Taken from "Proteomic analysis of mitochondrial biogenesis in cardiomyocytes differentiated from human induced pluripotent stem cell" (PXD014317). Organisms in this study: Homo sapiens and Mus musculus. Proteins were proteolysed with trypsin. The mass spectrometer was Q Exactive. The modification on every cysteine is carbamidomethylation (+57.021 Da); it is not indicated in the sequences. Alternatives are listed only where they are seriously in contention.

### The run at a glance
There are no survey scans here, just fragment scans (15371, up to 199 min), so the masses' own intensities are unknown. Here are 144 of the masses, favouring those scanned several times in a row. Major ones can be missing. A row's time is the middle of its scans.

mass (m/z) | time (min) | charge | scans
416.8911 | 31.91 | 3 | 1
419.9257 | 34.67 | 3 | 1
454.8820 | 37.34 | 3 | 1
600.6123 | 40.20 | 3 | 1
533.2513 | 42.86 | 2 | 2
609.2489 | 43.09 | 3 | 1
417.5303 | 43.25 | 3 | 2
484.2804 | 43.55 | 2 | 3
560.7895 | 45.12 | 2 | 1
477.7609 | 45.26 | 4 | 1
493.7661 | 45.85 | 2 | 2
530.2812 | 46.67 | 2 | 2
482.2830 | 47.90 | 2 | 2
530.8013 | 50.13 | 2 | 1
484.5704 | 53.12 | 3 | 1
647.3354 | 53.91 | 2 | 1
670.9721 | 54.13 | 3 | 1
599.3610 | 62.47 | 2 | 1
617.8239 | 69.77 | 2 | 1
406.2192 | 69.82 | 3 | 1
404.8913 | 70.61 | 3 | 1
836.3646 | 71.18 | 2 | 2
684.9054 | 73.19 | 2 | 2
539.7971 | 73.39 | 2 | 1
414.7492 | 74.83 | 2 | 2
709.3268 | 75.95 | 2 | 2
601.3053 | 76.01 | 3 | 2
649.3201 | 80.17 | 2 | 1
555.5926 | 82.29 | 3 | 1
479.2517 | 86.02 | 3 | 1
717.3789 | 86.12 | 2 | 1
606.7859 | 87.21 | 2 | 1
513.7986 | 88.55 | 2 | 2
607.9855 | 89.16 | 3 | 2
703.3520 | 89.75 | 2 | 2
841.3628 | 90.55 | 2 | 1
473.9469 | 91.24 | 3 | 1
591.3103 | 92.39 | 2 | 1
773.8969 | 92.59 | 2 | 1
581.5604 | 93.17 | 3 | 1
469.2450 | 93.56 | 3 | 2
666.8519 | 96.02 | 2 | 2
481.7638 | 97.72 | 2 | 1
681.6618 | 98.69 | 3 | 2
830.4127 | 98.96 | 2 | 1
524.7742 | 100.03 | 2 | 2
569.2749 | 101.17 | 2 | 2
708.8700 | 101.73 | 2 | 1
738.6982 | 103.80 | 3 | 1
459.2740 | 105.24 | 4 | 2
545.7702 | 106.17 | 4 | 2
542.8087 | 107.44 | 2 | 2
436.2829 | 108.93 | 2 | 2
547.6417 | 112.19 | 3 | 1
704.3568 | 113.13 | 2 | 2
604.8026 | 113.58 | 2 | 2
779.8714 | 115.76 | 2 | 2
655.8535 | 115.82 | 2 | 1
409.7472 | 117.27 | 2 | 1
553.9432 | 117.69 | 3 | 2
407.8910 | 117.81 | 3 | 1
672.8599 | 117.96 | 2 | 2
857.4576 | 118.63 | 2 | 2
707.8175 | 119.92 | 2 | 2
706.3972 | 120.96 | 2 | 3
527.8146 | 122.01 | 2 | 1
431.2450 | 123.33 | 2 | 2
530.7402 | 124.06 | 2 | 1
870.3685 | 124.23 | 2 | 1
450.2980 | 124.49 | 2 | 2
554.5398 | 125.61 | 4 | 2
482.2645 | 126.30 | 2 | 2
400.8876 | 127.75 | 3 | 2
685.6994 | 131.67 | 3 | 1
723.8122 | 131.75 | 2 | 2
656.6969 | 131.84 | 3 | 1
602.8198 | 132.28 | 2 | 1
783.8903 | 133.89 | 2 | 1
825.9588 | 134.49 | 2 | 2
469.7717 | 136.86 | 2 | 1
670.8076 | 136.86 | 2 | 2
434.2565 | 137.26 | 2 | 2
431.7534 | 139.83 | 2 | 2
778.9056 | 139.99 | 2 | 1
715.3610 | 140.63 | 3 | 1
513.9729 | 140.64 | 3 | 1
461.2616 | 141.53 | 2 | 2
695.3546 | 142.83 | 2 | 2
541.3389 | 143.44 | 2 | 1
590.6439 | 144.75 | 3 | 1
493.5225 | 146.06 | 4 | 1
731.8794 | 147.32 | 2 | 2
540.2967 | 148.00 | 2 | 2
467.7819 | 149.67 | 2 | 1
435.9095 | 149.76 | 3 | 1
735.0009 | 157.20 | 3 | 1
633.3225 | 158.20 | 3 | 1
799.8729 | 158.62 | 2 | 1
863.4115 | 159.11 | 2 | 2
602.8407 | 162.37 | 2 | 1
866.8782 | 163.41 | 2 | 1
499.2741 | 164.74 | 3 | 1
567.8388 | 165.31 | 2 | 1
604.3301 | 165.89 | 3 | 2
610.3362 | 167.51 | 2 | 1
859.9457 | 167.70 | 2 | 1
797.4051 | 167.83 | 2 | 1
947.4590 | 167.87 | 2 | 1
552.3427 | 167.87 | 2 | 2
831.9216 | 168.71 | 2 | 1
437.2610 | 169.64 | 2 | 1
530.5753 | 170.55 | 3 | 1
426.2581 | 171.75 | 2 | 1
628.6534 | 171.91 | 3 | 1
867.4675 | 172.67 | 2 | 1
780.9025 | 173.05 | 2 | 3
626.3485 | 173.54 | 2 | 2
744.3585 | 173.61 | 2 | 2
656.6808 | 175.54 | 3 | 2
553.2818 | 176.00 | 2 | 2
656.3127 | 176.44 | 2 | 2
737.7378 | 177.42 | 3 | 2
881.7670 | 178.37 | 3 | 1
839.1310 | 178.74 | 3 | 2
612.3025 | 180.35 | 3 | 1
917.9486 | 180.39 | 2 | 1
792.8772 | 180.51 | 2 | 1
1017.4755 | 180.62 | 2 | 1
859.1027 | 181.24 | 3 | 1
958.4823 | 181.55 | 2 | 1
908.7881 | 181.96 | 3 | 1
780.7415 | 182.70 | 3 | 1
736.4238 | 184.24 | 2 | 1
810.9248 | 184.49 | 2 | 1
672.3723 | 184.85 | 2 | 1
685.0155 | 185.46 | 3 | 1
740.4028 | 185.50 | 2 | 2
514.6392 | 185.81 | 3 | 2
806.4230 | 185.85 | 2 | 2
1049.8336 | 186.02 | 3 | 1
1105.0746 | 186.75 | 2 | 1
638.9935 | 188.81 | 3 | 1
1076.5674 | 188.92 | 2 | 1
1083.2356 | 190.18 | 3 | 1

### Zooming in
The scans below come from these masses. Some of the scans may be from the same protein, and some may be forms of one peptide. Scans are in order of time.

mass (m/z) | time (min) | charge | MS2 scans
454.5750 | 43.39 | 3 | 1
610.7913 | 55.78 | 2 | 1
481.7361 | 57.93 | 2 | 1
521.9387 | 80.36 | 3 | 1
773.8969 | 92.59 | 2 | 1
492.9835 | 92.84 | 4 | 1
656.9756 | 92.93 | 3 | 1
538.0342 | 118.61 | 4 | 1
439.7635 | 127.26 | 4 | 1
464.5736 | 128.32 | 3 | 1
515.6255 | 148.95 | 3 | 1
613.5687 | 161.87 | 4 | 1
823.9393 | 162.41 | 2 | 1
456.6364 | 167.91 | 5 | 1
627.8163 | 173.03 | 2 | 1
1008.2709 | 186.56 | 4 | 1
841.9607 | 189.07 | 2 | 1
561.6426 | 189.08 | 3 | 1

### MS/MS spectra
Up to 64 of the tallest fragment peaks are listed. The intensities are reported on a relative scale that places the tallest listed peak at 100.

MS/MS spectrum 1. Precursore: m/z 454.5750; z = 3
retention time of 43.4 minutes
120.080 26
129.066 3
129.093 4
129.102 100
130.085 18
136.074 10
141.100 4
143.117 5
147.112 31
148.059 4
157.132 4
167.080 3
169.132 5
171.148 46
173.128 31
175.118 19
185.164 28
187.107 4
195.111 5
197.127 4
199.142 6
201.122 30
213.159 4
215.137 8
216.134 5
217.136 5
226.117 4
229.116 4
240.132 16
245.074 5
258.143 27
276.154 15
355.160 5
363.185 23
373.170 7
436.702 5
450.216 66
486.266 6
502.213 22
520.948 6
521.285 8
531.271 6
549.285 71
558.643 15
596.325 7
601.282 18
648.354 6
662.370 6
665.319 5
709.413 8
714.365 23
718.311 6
Fragment ions:
* 147.112 = y1 +K
* 276.154 = y2 +E
* 363.185 = y3 +S
* 450.216 = y4 +S
* 549.285 = y5 +V
* 648.354 = y6 +V
* 213.159 = b2 +LV
* 714.365 = b6
* 129.102 = y1-H2O
* 130.085 = y1-NH3
* 258.143 = y2-H2O
* 531.271 = y5-H2O
* 185.164 = a2
* 355.160 = int(KED-H2O)
* 373.170 = int(KED)
* 502.213 = int(KEDE)
Leading candidate: LVKEDEVVSSEK
Est. probability: 0.99

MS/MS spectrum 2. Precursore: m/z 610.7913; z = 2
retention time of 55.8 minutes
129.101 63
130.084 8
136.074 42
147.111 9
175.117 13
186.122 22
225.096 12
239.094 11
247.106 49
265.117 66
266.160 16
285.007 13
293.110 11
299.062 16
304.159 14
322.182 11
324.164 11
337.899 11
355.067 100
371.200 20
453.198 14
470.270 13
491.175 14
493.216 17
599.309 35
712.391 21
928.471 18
Fragment ions:
* 147.111 = y1 +K
* 371.200 = y3 +SH
* 470.270 = y4 +V
* 599.309 = y5 +E
* 712.391 = y6 +L
* 928.471 = y8 +TD
* 293.110 = b2 +EY
* 129.101 = y1-H2O
* 130.084 = y1-NH3
* 266.160 = y2-H2O
* 491.175 = b4-H2O
* 265.117 = a2
* 324.164 = int(VSH)
* 136.074 = Imm-Y
Leading candidate: EYTDLEVSHK
Est. probability: 0.99

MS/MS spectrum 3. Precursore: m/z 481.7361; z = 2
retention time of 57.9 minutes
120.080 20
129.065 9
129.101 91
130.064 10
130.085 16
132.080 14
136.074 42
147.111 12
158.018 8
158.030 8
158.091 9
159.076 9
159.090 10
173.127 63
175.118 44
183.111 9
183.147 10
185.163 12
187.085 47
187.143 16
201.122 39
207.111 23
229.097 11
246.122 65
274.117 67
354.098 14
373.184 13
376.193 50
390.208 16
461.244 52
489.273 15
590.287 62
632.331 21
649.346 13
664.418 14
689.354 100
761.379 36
Fragment ions:
* 175.118 = y1 +R
* 390.208 = y4 +GSA
* 461.244 = y5 +A
* 590.287 = y6 +E
* 689.354 = y7 +V
* 274.117 = b2 +SW
* 373.184 = b3 +V
* 158.091 = y1-NH3
* 246.122 = a2
* 129.065 = int(AG)
* 159.076 = int(SA)
* 159.090 = Imm-W
Leading candidate: SWVEAGSAR
Est. probability: 0.99

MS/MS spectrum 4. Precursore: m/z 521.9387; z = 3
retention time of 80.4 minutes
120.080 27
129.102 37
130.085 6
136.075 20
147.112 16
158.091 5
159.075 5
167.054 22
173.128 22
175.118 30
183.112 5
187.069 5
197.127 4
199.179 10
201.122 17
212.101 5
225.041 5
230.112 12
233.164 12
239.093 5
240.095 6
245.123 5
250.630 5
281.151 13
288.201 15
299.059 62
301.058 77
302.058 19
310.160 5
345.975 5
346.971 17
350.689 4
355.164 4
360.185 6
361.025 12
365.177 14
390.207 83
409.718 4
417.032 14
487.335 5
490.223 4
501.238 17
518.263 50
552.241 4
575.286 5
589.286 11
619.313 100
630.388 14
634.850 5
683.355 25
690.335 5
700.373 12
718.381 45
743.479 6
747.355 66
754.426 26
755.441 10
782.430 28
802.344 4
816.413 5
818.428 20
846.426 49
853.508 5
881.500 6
Fragment ions:
* 175.118 = y1 +R
* 390.207 = y4 +GAS
* 518.263 = y5 +Q
* 619.313 = y6 +T
* 310.160 = y6^2
* 718.381 = y7 +V
* 490.223 = b3 +RM(+15.99)W
* 589.286 = b4 +V
* 690.335 = b5 +T
* 747.355 = b6 +G
* 846.426 = b7 +V
* 158.091 = y1-NH3
* 245.123 = y2-NH3
* 501.238 = y5-NH3
* 250.630 = y5-H2O^2
* 700.373 = y7-H2O
* 350.689 = y7-H2O^2
* 683.355 = b6-CH4SO
* 365.177 = b6-H2O^2
* 782.430 = b7-CH4SO
* 881.500 = b8-CH4SO
* 818.428 = a7
* 159.075 = int(TG)
* 173.128 = int(VT-CO)
* 183.112 = int(VT-H2O)
* 201.122 = int(VT)
* 212.101 = int(TQ-H2O)
* 230.112 = int(TQ)
Leading candidate: RM(+15.99)WVTGVVTQGASR
Est. probability: 0.99

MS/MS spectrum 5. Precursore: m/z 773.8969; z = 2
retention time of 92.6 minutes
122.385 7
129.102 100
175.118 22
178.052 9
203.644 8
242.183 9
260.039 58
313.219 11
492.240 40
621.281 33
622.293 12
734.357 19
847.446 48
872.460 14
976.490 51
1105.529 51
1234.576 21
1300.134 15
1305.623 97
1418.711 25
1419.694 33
Fragment ions:
* 175.118 = y1 +R
* 1234.576 = y10
* 1305.623 = y11 +A
* 1418.711 = y12 +I
* 242.183 = b2 +KI
* 313.219 = b3 +A
Leading candidate: KIADQLDNIVDM(+15.99)R
Est. probability: 0.90

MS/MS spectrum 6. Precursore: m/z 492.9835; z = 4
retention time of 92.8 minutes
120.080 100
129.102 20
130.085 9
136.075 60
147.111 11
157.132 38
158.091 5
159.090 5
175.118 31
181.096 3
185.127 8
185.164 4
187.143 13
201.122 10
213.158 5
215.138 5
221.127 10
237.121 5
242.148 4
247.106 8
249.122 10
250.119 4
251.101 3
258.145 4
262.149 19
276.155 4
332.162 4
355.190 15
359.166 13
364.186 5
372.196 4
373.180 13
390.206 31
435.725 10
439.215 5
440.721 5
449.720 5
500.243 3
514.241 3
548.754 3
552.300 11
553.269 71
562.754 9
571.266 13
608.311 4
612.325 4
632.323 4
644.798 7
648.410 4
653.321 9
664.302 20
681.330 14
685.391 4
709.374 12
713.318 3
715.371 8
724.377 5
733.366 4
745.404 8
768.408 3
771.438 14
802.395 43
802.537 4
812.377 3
Fragment ions:
* 175.118 = y1 +R
* 262.149 = y2 +S
* 390.206 = y3 +Q
* 553.269 = y4 +Y
* 681.330 = y5 +Q
* 359.166 = b3 +RSD
* 449.720 = b7^2
* 514.241 = b8^2 +E
* 571.266 = b9^2 +N
* 644.798 = b10^2 +F
* 158.091 = y1-NH3
* 372.196 = y3-H2O
* 373.180 = y3-NH3
* 664.302 = y5-NH3
* 332.162 = y5-H2O^2
* 733.366 = b6-H2O
* 440.721 = b7-H2O^2
* 562.754 = b9-NH3^2
* 221.127 = int(TF-CO)
* 249.122 = int(TF)
* 120.080 = Imm-F
* 136.075 = Imm-Y
Leading candidate: RSDKYTFENFQYQSR
Est. probability: 0.99

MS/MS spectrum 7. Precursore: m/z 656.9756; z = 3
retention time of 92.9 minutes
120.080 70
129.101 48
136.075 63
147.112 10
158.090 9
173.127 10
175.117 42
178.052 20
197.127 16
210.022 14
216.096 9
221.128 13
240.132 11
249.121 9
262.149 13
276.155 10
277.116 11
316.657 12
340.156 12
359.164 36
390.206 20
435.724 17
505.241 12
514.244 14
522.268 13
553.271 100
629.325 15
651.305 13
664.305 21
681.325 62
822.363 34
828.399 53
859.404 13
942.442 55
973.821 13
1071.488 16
The same neutral mass as scan 6, in a different charge state and at about the same time. Shared peaks include that scan's b3, b8^2, y1, y2, y3, y4 and y5.
Fragment ions:
* 175.117 = y1 +R
* 262.149 = y2 +S
* 390.206 = y3 +Q
* 553.271 = y4 +Y
* 681.325 = y5 +Q
* 828.399 = y6 +F
* 942.442 = y7 +N
* 1071.488 = y8 +E
* 359.164 = b3 +RSD
* 514.244 = b8^2
* 158.090 = y1-NH3
* 664.305 = y5-NH3
* 316.657 = b5-H2O^2
* 505.241 = b8-H2O^2
* 651.305 = precursor-NH3^3
* 216.096 = int(QS)
* 221.128 = int(TF-CO)
* 249.121 = int(TF)
* 277.116 = int(FE)
* 120.080 = Imm-F
* 136.075 = Imm-Y
Leading candidate: RSDKYTFENFQYQSR
Est. probability: 0.99

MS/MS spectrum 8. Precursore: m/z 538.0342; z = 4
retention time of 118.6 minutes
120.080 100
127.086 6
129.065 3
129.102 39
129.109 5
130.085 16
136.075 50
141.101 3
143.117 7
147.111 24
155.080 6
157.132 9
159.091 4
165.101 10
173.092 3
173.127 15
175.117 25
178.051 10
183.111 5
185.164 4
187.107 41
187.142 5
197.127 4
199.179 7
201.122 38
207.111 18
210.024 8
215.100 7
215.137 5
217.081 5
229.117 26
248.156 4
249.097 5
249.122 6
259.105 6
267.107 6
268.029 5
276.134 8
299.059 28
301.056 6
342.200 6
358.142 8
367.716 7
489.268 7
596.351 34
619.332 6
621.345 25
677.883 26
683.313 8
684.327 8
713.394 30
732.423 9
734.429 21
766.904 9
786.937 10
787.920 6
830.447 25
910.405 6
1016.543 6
Fragment ions:
* 147.111 = y1 +K
* 596.351 = y10^2
* 677.883 = y11^2 +Y
* 713.394 = y12^2 +A
* 786.937 = y13^2 +F
* 830.447 = y14^2 +S
* 276.134 = b2 +FQ
* 129.102 = y1-H2O
* 130.085 = y1-NH3
* 259.105 = b2-NH3
* 120.080 = Imm-F
* 136.075 = Imm-Y
Leading candidate: FQDVSFAYPNRPDRPVLK
Est. probability: 0.90

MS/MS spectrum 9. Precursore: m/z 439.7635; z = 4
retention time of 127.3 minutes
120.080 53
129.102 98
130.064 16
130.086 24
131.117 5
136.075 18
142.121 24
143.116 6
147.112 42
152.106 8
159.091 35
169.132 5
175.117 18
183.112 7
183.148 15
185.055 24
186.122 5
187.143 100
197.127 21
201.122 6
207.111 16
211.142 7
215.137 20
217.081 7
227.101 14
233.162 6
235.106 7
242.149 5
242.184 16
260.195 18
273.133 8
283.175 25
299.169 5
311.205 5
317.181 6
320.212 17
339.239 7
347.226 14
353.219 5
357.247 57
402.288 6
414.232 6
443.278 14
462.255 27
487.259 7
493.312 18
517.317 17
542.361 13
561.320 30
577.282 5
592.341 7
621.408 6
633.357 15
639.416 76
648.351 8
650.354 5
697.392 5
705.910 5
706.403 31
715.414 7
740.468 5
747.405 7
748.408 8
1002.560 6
Fragment ions:
* 147.112 = y1 +K
* 260.195 = y2 +L
* 357.247 = y3 +P
* 542.361 = y5 +GK
* 639.416 = y6 +P
* 320.212 = y6^2
* 740.468 = y7 +T
* 1002.560 = y9 +DF
* 215.137 = b2 +LT
* 129.102 = y1-H2O
* 130.086 = y1-NH3
* 339.239 = y3-H2O
* 705.910 = y13-H2O^2
* 706.403 = y13-NH3^2
* 197.127 = b2-H2O
* 187.143 = a2
* 183.148 = int(PL-CO)
* 186.122 = int(GK)
* 211.142 = int(PL)
* 242.149 = int(IQ)
* 283.175 = int(PGK)
* 299.169 = int(IQG)
* 414.232 = int(GLKD)
* 493.312 = int(PGKPL)
* 120.080 = Imm-F
Leading candidate: LTIQGLKDFTPGKPLK
Est. probability: 0.99
Further peaks fit a co-eluting peptide: LKVPEWVDTVK, charge 3, m/z 438.59; its peaks: b2 242.184, y3 347.226, y4 462.255, y5 561.320, y6 747.405

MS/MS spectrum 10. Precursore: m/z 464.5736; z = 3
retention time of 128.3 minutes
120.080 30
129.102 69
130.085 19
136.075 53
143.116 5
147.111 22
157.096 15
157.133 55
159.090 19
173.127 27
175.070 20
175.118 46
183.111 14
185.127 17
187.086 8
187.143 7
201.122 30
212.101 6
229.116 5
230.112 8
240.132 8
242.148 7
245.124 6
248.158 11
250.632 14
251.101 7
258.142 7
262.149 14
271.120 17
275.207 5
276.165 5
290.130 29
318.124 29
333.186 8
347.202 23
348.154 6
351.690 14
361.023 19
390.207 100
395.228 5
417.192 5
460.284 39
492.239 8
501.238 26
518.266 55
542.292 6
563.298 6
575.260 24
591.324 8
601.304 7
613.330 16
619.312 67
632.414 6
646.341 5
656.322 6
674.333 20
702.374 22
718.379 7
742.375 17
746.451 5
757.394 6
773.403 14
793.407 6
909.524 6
Relative to scan 4, the neutral mass is about 172.10 Da lighter. Shared peaks include that scan's y1, y4, y5, y6 and y7. Shifted by that mass: that scan's b3 to 318.124 (b2 here), b4 to 417.192 (b3 here), b6 to 575.260 (b5 here), b7 to 674.333 (b6 here).
Fragment ions:
* 175.118 = y1 +R
* 262.149 = y2 +S
* 333.186 = y3 +A
* 390.207 = y4 +G
* 518.266 = y5 +Q
* 619.312 = y6 +T
* 718.379 = y7 +V
* 318.124 = b2 +MW
* 417.192 = b3 +V
* 575.260 = b5 +TG
* 674.333 = b6 +V
* 773.403 = b7 +V
* 245.124 = y2-NH3
* 501.238 = y5-NH3
* 250.632 = y5-H2O^2
* 601.304 = y6-H2O
* 656.322 = b6-H2O
* 290.130 = a2
* 129.102 = int(GV-CO)
* 157.096 = int(GV)
* 173.127 = int(VT-CO)
* 183.111 = int(VT-H2O)
* 201.122 = int(VT)
* 212.101 = int(TQ-H2O)
* 230.112 = int(TQ)
* 240.132 = int(VTG-H2O)
* 258.142 = int(VTG)
* 159.090 = Imm-W
Leading candidate: MWVTGVVTQGASR
Est. probability: 0.99

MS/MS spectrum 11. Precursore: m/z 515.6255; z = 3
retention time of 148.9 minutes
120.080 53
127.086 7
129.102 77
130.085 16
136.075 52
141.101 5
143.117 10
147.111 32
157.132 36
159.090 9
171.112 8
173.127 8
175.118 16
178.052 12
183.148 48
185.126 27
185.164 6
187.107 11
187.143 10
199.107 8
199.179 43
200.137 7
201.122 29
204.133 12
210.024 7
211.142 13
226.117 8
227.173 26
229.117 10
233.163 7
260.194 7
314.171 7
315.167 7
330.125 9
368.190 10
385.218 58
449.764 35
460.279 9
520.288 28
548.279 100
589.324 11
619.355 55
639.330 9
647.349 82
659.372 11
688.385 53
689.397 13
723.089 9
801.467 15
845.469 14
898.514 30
Fragment ions:
* 147.111 = y1 +K
* 260.194 = y2 +L
* 460.279 = y4 +EA
* 589.324 = y5 +E
* 688.385 = y6 +V
* 801.467 = y7 +L
* 898.514 = y8 +P
* 449.764 = y8^2
* 385.218 = b3 +RVE
* 548.279 = b4 +Y
* 647.349 = b5 +V
* 129.102 = y1-H2O
* 130.085 = y1-NH3
* 120.080 = b2-NH3^2
* 368.190 = b3-NH3
* 520.288 = a4
* 619.355 = a5
* 157.132 = int(AL-CO)
* 183.148 = int(PL-CO)
* 185.126 = int(AL)
* 201.122 = int(VE-CO)
* 211.142 = int(PL)
* 229.117 = int(VE)
* 314.171 = int(EAL)
* 330.125 = int(EEA)
* 639.330 = int(PLVEEA)
* 136.075 = Imm-Y
Leading candidate: RVEYVPLVEEALK
Est. probability: 0.99

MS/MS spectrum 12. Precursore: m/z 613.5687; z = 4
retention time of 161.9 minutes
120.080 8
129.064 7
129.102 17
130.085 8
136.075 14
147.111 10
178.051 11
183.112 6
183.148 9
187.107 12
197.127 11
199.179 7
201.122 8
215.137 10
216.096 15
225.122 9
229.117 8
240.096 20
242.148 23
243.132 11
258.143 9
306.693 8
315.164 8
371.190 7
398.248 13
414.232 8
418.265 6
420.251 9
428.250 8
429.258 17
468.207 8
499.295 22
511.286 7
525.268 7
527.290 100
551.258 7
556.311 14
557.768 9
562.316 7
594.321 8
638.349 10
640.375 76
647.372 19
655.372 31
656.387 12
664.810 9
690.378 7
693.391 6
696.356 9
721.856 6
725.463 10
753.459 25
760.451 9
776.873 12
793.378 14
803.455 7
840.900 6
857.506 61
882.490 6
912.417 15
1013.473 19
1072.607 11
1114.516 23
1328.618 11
Fragment ions:
* 147.111 = y1 +K
* 696.356 = y5
* 912.417 = y7 +SE
* 1013.473 = y8 +T
* 1114.516 = y9 +T
* 557.768 = y9^2
* 1328.618 = y11 +DV
* 664.810 = y11^2
* 398.248 = b3 +RIQ
* 527.290 = b4 +E
* 640.375 = b5 +I
* 753.459 = b6 +I
* 882.490 = b7 +E
* 562.316 = b9^2 +QL
* 129.102 = y1-H2O
* 130.085 = y1-NH3
* 258.143 = y2-H2O
* 776.873 = y13-NH3^2
* 840.900 = y14-H2O^2
* 499.295 = a4
* 725.463 = a6
* 183.112 = int(VT-H2O)
* 201.122 = int(VT)
* 215.137 = int(EI-CO)
* 225.122 = int(EI-H2O)
* 229.117 = int(LD)
* 242.148 = int(IQ)
* 243.132 = int(EI)
* 371.190 = int(IQE)
* 136.075 = Imm-Y
Leading candidate: RIQEIIEQLDVTTSEYEKEK
Est. probability: 0.99

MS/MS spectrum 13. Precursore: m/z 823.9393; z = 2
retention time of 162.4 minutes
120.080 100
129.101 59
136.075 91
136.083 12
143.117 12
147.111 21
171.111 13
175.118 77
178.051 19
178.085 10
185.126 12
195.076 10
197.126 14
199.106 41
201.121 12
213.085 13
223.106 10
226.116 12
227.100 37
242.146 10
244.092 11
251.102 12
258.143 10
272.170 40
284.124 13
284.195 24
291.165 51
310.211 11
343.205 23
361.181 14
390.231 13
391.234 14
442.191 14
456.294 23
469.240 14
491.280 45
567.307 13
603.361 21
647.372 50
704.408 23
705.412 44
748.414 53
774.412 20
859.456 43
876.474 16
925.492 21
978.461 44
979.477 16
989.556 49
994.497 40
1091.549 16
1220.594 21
Fragment ions:
* 147.111 = y1 +K
* 291.165 = y3 +GS
* 390.231 = y4 +V
* 491.280 = y5 +T
* 647.372 = y7 +GV
* 748.414 = y8 +T
* 876.474 = y9 +Q
* 989.556 = y10 +L
* 171.111 = b2 +LG
* 284.195 = b3 +I
* 129.101 = y1-H2O
* 859.456 = y9-NH3
* 143.117 = a2
* 242.146 = int(GIA)
* 244.092 = int(ADG)
* 258.143 = int(TGV)
Leading candidate: LGIADGMLQTGVTVGSK
Est. probability: 0.99

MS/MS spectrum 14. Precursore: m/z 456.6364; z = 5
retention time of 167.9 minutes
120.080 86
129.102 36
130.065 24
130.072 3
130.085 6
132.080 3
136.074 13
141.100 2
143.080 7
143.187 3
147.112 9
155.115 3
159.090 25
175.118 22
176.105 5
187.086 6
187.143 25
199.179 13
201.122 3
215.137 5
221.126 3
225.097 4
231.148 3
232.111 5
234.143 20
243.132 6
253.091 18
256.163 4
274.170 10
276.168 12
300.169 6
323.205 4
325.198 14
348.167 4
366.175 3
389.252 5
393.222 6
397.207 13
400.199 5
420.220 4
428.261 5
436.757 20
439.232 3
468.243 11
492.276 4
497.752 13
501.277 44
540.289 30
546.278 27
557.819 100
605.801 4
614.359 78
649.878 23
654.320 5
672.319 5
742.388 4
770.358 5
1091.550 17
Fragment ions:
* 147.112 = y1 +K
* 234.143 = y2 +S
* 397.207 = y3 +Y
* 468.243 = y4 +A
* 654.320 = y5 +W
* 497.752 = y8^2 +PKD
* 1091.550 = y9 +P
* 546.278 = y9^2
* 672.319 = y11^2 +DH
* 276.168 = b2 +FK
* 389.252 = b3 +L
* 129.102 = y1-H2O
* 130.085 = y1-NH3
* 605.801 = y10-H2O^2
* 323.205 = int(PPK)
* 366.175 = int(LDH)
* 428.261 = int(KLW)
* 120.080 = Imm-F
* 136.074 = Imm-Y
* 159.090 = Imm-W
Leading candidate: FKLWFTLDHPPKDWAYSK
Est. probability: 0.99

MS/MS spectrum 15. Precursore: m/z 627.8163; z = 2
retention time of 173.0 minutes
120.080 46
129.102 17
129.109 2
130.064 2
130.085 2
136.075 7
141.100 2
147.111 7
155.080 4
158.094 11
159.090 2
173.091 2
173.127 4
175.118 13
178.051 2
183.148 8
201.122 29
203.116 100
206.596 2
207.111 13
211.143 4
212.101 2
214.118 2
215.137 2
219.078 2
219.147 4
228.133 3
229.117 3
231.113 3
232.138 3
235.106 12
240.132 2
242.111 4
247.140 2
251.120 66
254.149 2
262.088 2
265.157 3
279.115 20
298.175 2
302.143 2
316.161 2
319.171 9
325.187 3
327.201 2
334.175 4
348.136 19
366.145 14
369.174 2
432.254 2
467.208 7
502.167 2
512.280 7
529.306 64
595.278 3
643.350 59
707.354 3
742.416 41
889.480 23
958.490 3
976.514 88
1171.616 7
Fragment ions:
* 175.118 = y1 +R
* 232.138 = y2 +G
* 319.171 = y3 +S
* 432.254 = y4 +L
* 529.306 = y5 +P
* 265.157 = y5^2
* 643.350 = y6 +N
* 742.416 = y7 +V
* 889.480 = y8 +F
* 976.514 = y9 +S
* 279.115 = b2 +FM
* 366.145 = b3 +S
* 158.094 = y1-NH3
* 302.143 = y3-NH3
* 512.280 = y5-NH3
* 348.136 = b3-H2O
* 251.120 = a2
* 173.127 = int(LS-CO)
* 183.148 = int(PL-CO)
* 201.122 = int(LS)
* 207.111 = int(SF-CO)
* 211.143 = int(PL)
* 212.101 = int(NP)
* 214.118 = int(VN)
* 219.078 = int(MS)
* 219.147 = int(FV-CO)
* 235.106 = int(SF)
* 247.140 = int(FV)
* 298.175 = int(PLS)
* 316.161 = int(SFV-H2O)
* 325.187 = int(NPL)
* 334.175 = int(SFV)
* 120.080 = Imm-F
Leading candidate: FMSFVNPLSGR
Est. probability: 0.99

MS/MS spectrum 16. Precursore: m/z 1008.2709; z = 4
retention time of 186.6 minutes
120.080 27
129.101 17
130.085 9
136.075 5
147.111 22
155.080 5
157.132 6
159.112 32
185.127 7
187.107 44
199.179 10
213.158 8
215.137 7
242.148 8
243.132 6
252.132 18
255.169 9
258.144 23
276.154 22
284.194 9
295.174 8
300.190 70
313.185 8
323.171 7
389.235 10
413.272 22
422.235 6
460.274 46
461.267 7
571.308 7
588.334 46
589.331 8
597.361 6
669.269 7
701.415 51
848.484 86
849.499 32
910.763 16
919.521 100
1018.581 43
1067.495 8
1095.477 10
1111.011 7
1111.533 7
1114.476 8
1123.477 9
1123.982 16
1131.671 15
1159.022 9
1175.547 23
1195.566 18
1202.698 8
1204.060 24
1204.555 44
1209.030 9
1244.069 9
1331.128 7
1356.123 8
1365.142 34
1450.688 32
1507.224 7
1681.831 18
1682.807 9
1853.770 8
Fragment ions:
* 147.111 = y1 +K
* 276.154 = y2 +E
* 389.235 = y3 +L
* 460.274 = y4 +A
* 588.334 = y5 +Q
* 701.415 = y6 +L
* 848.484 = y7 +F
* 919.521 = y8 +A
* 1018.581 = y9 +V
* 1131.671 = y10 +L
* 1202.698 = y11 +A
* 187.107 = b2 +SV
* 300.190 = b3 +L
* 413.272 = b4 +I
* 1681.831 = b15
* 1175.547 = b21^2
* 1204.060 = b22^2 +G
* 1365.142 = b26^2
* 129.101 = y1-H2O
* 130.085 = y1-NH3
* 258.144 = y2-H2O
* 571.308 = y5-NH3
* 597.361 = b6-H2O
* 1244.069 = b23-NH3^2
* 1356.123 = b26-H2O^2
* 159.112 = a2
* 155.080 = int(GP)
* 157.132 = int(AL-CO)
* 185.127 = int(AL)
* 213.158 = int(VL)
* 215.137 = int(IT)
* 242.148 = int(LQ)
* 243.132 = int(LE)
* 252.132 = int(GPP)
* 284.194 = int(VAL)
* 313.185 = int(LQA)
* 323.171 = int(PPGA)
* 422.235 = int(PPGAV)
* 669.269 = int(PPEETD)
* 120.080 = Imm-F
* 1204.555 = b22^2 13C
Leading candidate: SVLITTGFPTHFNHEPPEETDGPPGAVALVAFLQALEK
Est. probability: 0.99

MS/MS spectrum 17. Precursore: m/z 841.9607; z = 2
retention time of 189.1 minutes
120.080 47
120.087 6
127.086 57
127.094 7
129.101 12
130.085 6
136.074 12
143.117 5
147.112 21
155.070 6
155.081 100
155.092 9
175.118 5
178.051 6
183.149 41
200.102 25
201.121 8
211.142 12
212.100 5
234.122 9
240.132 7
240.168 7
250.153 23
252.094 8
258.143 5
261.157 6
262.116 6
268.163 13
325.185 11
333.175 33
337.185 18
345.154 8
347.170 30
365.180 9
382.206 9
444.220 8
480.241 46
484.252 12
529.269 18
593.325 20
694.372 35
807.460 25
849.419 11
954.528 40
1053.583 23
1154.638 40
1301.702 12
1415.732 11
Fragment ions:
* 147.112 = y1 +K
* 333.175 = y3 +GE
* 480.241 = y4 +F
* 593.325 = y5 +L
* 694.372 = y6 +T
* 807.460 = y7 +L
* 954.528 = y8 +F
* 1053.583 = y9 +V
* 1154.638 = y10 +T
* 1301.702 = y11 +F
* 1415.732 = y12 +N
* 155.081 = b2 +GP
* 268.163 = b3 +I
* 382.206 = b4 +N
* 529.269 = b5 +F
* 129.101 = y1-H2O
* 130.085 = y1-NH3
* 258.143 = y2-H2O
* 250.153 = b3-H2O
* 365.180 = b4-NH3
* 127.086 = a2
* 240.168 = a3
* 183.149 = int(PI-CO)
* 201.121 = int(TV)
* 211.142 = int(PI)
* 234.122 = int(NF-CO)
* 261.157 = int(FL)
* 262.116 = int(NF)
* 325.185 = int(PIN)
* 120.080 = Imm-F
Leading candidate: GPINFTVFLTLFGEK
Est. probability: 0.99

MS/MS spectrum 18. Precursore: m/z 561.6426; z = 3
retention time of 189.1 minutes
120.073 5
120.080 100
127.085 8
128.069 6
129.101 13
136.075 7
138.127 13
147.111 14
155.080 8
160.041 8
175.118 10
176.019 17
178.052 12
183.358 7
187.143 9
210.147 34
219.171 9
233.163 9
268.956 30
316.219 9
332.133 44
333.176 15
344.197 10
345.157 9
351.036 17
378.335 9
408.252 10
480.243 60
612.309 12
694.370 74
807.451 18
The same neutral mass as scan 17, at another charge and at about the same time. Recurring here: that scan's b2, y1, y3, y4, y6 and y7.
Fragment ions:
* 147.111 = y1 +K
* 333.176 = y3 +GE
* 480.243 = y4 +F
* 694.370 = y6 +TL
* 807.451 = y7 +L
* 155.080 = b2 +GP
* 129.101 = y1-H2O
* 612.309 = b6-H2O
* 127.085 = a2
* 120.080 = Imm-F
Leading candidate: GPINFTVFLTLFGEK
Est. probability: 0.90

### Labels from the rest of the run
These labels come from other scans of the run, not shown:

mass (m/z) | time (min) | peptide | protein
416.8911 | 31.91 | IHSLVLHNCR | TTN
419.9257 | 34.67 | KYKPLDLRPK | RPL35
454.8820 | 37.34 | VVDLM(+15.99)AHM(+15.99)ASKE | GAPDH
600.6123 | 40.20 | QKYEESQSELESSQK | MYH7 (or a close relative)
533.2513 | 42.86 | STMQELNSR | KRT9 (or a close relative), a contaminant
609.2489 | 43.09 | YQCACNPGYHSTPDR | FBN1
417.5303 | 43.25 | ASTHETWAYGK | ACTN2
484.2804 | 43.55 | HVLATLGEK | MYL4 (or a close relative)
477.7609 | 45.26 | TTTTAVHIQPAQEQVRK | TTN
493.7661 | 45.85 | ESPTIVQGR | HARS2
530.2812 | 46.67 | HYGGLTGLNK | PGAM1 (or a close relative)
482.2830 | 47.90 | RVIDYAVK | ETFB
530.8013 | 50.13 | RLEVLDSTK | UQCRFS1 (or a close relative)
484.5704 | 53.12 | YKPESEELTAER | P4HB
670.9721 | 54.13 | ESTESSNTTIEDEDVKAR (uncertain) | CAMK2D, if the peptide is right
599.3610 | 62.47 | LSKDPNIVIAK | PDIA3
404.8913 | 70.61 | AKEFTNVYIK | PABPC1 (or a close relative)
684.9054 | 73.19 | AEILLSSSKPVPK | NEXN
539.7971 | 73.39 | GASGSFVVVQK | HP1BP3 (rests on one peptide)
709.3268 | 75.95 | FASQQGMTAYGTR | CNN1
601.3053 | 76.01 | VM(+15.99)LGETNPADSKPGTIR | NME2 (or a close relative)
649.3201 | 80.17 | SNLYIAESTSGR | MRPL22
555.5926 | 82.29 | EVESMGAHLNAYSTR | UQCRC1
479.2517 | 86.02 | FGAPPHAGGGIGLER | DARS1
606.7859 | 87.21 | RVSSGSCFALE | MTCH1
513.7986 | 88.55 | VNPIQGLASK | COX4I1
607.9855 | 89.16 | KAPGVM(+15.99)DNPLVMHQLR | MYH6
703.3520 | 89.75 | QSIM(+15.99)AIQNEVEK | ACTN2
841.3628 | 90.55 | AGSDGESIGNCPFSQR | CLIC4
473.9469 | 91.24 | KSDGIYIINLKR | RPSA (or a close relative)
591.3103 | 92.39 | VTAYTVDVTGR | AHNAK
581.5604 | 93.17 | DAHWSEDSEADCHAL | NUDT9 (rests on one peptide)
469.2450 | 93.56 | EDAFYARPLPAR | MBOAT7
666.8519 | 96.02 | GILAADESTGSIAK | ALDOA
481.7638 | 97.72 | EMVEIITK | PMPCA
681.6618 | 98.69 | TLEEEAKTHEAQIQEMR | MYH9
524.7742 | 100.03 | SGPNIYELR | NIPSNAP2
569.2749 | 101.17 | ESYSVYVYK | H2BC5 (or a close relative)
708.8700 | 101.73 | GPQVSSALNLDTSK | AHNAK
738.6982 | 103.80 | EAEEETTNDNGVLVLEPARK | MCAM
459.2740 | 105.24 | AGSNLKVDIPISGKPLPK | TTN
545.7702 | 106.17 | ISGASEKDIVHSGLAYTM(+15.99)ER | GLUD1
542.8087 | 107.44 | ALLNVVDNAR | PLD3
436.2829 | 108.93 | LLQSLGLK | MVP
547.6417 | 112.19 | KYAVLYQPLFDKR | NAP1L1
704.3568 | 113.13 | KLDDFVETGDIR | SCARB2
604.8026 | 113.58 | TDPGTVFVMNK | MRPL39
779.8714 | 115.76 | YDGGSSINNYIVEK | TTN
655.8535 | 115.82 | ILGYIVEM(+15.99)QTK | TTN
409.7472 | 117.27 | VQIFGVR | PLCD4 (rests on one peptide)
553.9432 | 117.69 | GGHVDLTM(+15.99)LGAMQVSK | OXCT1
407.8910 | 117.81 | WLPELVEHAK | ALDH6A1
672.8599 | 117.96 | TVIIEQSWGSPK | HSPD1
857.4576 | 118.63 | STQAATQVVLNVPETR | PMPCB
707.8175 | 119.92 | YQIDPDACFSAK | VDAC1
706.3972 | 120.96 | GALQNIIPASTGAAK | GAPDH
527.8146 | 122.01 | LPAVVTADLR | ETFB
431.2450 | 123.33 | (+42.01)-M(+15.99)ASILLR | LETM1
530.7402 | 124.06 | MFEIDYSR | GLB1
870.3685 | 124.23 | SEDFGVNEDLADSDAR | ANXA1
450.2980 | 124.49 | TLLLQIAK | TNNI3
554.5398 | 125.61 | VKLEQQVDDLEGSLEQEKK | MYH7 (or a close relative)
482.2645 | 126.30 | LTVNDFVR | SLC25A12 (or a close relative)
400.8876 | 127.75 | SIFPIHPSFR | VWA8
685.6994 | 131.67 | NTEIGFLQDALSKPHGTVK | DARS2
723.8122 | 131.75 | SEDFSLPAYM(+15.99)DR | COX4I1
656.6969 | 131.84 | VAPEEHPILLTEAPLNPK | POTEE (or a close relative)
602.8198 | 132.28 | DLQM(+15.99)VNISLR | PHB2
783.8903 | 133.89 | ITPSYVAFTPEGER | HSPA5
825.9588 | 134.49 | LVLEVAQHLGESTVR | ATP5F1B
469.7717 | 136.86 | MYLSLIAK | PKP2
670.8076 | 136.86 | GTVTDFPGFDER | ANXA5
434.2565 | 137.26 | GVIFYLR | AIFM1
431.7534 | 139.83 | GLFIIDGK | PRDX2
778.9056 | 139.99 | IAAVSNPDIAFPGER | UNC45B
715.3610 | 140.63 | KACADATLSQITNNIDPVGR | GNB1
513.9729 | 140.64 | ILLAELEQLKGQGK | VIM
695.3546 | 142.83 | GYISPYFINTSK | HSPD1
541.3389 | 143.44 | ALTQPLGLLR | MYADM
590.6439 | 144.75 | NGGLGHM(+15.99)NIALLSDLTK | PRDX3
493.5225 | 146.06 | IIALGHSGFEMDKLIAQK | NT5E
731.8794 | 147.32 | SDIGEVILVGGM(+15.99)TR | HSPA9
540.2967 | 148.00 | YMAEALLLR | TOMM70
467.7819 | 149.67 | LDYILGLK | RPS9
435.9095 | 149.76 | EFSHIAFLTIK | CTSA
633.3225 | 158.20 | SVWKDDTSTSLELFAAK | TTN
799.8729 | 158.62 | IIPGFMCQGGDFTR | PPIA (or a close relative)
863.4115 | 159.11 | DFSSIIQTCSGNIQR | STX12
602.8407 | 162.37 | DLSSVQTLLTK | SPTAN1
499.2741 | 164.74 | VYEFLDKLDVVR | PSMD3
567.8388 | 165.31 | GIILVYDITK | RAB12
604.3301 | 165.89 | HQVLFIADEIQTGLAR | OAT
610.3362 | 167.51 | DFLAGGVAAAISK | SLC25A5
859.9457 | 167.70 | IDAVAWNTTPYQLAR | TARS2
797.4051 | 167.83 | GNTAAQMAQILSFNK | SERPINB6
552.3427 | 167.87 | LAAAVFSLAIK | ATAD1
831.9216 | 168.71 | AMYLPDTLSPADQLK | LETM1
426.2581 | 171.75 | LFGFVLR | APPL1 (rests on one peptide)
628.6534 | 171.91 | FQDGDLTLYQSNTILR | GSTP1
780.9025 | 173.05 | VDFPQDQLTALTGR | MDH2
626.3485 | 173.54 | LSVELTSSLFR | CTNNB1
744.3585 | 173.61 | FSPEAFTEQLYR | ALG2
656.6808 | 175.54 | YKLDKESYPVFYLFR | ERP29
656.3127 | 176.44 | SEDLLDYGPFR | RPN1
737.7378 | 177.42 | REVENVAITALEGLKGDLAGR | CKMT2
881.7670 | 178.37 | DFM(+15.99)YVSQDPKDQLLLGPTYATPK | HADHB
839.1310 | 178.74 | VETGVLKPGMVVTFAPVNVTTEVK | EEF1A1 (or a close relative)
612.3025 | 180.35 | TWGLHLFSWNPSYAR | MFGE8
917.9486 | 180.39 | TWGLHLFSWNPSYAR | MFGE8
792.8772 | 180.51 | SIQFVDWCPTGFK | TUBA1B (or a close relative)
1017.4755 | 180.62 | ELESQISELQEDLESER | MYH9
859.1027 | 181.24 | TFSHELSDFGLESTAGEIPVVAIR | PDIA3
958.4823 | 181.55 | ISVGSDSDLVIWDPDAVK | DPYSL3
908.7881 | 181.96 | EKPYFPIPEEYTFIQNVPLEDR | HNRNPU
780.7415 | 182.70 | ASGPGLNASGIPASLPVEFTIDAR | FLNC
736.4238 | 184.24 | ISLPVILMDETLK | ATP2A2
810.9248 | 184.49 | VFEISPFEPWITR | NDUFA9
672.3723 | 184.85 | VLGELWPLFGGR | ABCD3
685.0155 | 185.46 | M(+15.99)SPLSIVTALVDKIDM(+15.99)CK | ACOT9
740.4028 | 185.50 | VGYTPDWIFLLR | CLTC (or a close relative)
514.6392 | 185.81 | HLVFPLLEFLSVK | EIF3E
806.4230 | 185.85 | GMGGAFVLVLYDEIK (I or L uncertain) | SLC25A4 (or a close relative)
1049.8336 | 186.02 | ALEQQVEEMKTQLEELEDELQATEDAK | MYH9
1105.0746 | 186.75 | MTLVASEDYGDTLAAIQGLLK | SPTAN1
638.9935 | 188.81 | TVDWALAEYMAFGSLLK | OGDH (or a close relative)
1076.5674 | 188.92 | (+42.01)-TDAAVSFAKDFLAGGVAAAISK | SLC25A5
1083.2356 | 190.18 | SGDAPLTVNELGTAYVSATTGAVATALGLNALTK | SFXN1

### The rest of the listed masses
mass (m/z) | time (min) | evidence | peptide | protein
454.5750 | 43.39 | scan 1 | LVKEDEVVSSEK | RTN4
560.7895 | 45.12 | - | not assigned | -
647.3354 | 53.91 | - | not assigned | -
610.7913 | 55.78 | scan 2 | EYTDLEVSHK | RTN4
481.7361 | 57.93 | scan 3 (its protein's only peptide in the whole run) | SWVEAGSAR | TMEM41B (rests on one peptide)
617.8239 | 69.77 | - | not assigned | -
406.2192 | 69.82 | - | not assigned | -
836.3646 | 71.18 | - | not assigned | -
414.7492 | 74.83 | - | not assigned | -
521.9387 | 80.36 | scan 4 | RM(+15.99)WVTGVVTQGASR | MFGE8
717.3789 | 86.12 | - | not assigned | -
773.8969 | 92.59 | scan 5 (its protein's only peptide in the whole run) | KIADQLDNIVDM(+15.99)R | POLE (rests on one peptide)
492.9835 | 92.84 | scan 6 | RSDKYTFENFQYQSR | MYOZ2
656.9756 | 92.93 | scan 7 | RSDKYTFENFQYQSR | MYOZ2
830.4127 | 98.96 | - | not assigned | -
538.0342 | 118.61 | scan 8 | FQDVSFAYPNRPDRPVLK | TAP2
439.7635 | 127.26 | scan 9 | LTIQGLKDFTPGKPLK | ACO2
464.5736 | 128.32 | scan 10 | MWVTGVVTQGASR | MFGE8
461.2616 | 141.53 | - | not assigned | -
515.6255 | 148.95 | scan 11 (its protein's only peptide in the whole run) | RVEYVPLVEEALK | ACSS3 (rests on one peptide)
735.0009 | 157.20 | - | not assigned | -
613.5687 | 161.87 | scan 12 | RIQEIIEQLDVTTSEYEKEK | HSPD1
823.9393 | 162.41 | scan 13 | LGIADGMLQTGVTVGSK | RTN4IP1
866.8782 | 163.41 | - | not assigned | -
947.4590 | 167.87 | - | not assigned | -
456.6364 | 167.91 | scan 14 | FKLWFTLDHPPKDWAYSK | CYB5R1
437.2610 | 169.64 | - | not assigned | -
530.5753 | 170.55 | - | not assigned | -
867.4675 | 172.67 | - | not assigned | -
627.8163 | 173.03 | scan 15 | FMSFVNPLSGR | MYOZ2
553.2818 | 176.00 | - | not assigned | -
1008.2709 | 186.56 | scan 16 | SVLITTGFPTHFNHEPPEETDGPPGAVALVAFLQALEK | DGLUCY
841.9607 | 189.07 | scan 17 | GPINFTVFLTLFGEK | MYL7
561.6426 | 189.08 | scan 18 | GPINFTVFLTLFGEK | MYL7

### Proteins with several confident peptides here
- Scans 1 and 2: 2 peptides of Reticulon-4 (RTN4, Q9NQC3). These scans cover residues 353-364 and 888-897 of its 1192 residues.
- Scans 4 and 10: 2 peptides of Lactadherin (MFGE8, Q08431). These scans cover residues 135-148 of its 387 residues.
- Scans 6, 7 and 15: 2 peptides of Myozenin-2 (MYOZ2, Q9NPC6). These scans cover residues 64-78 and 219-229 of its 264 residues.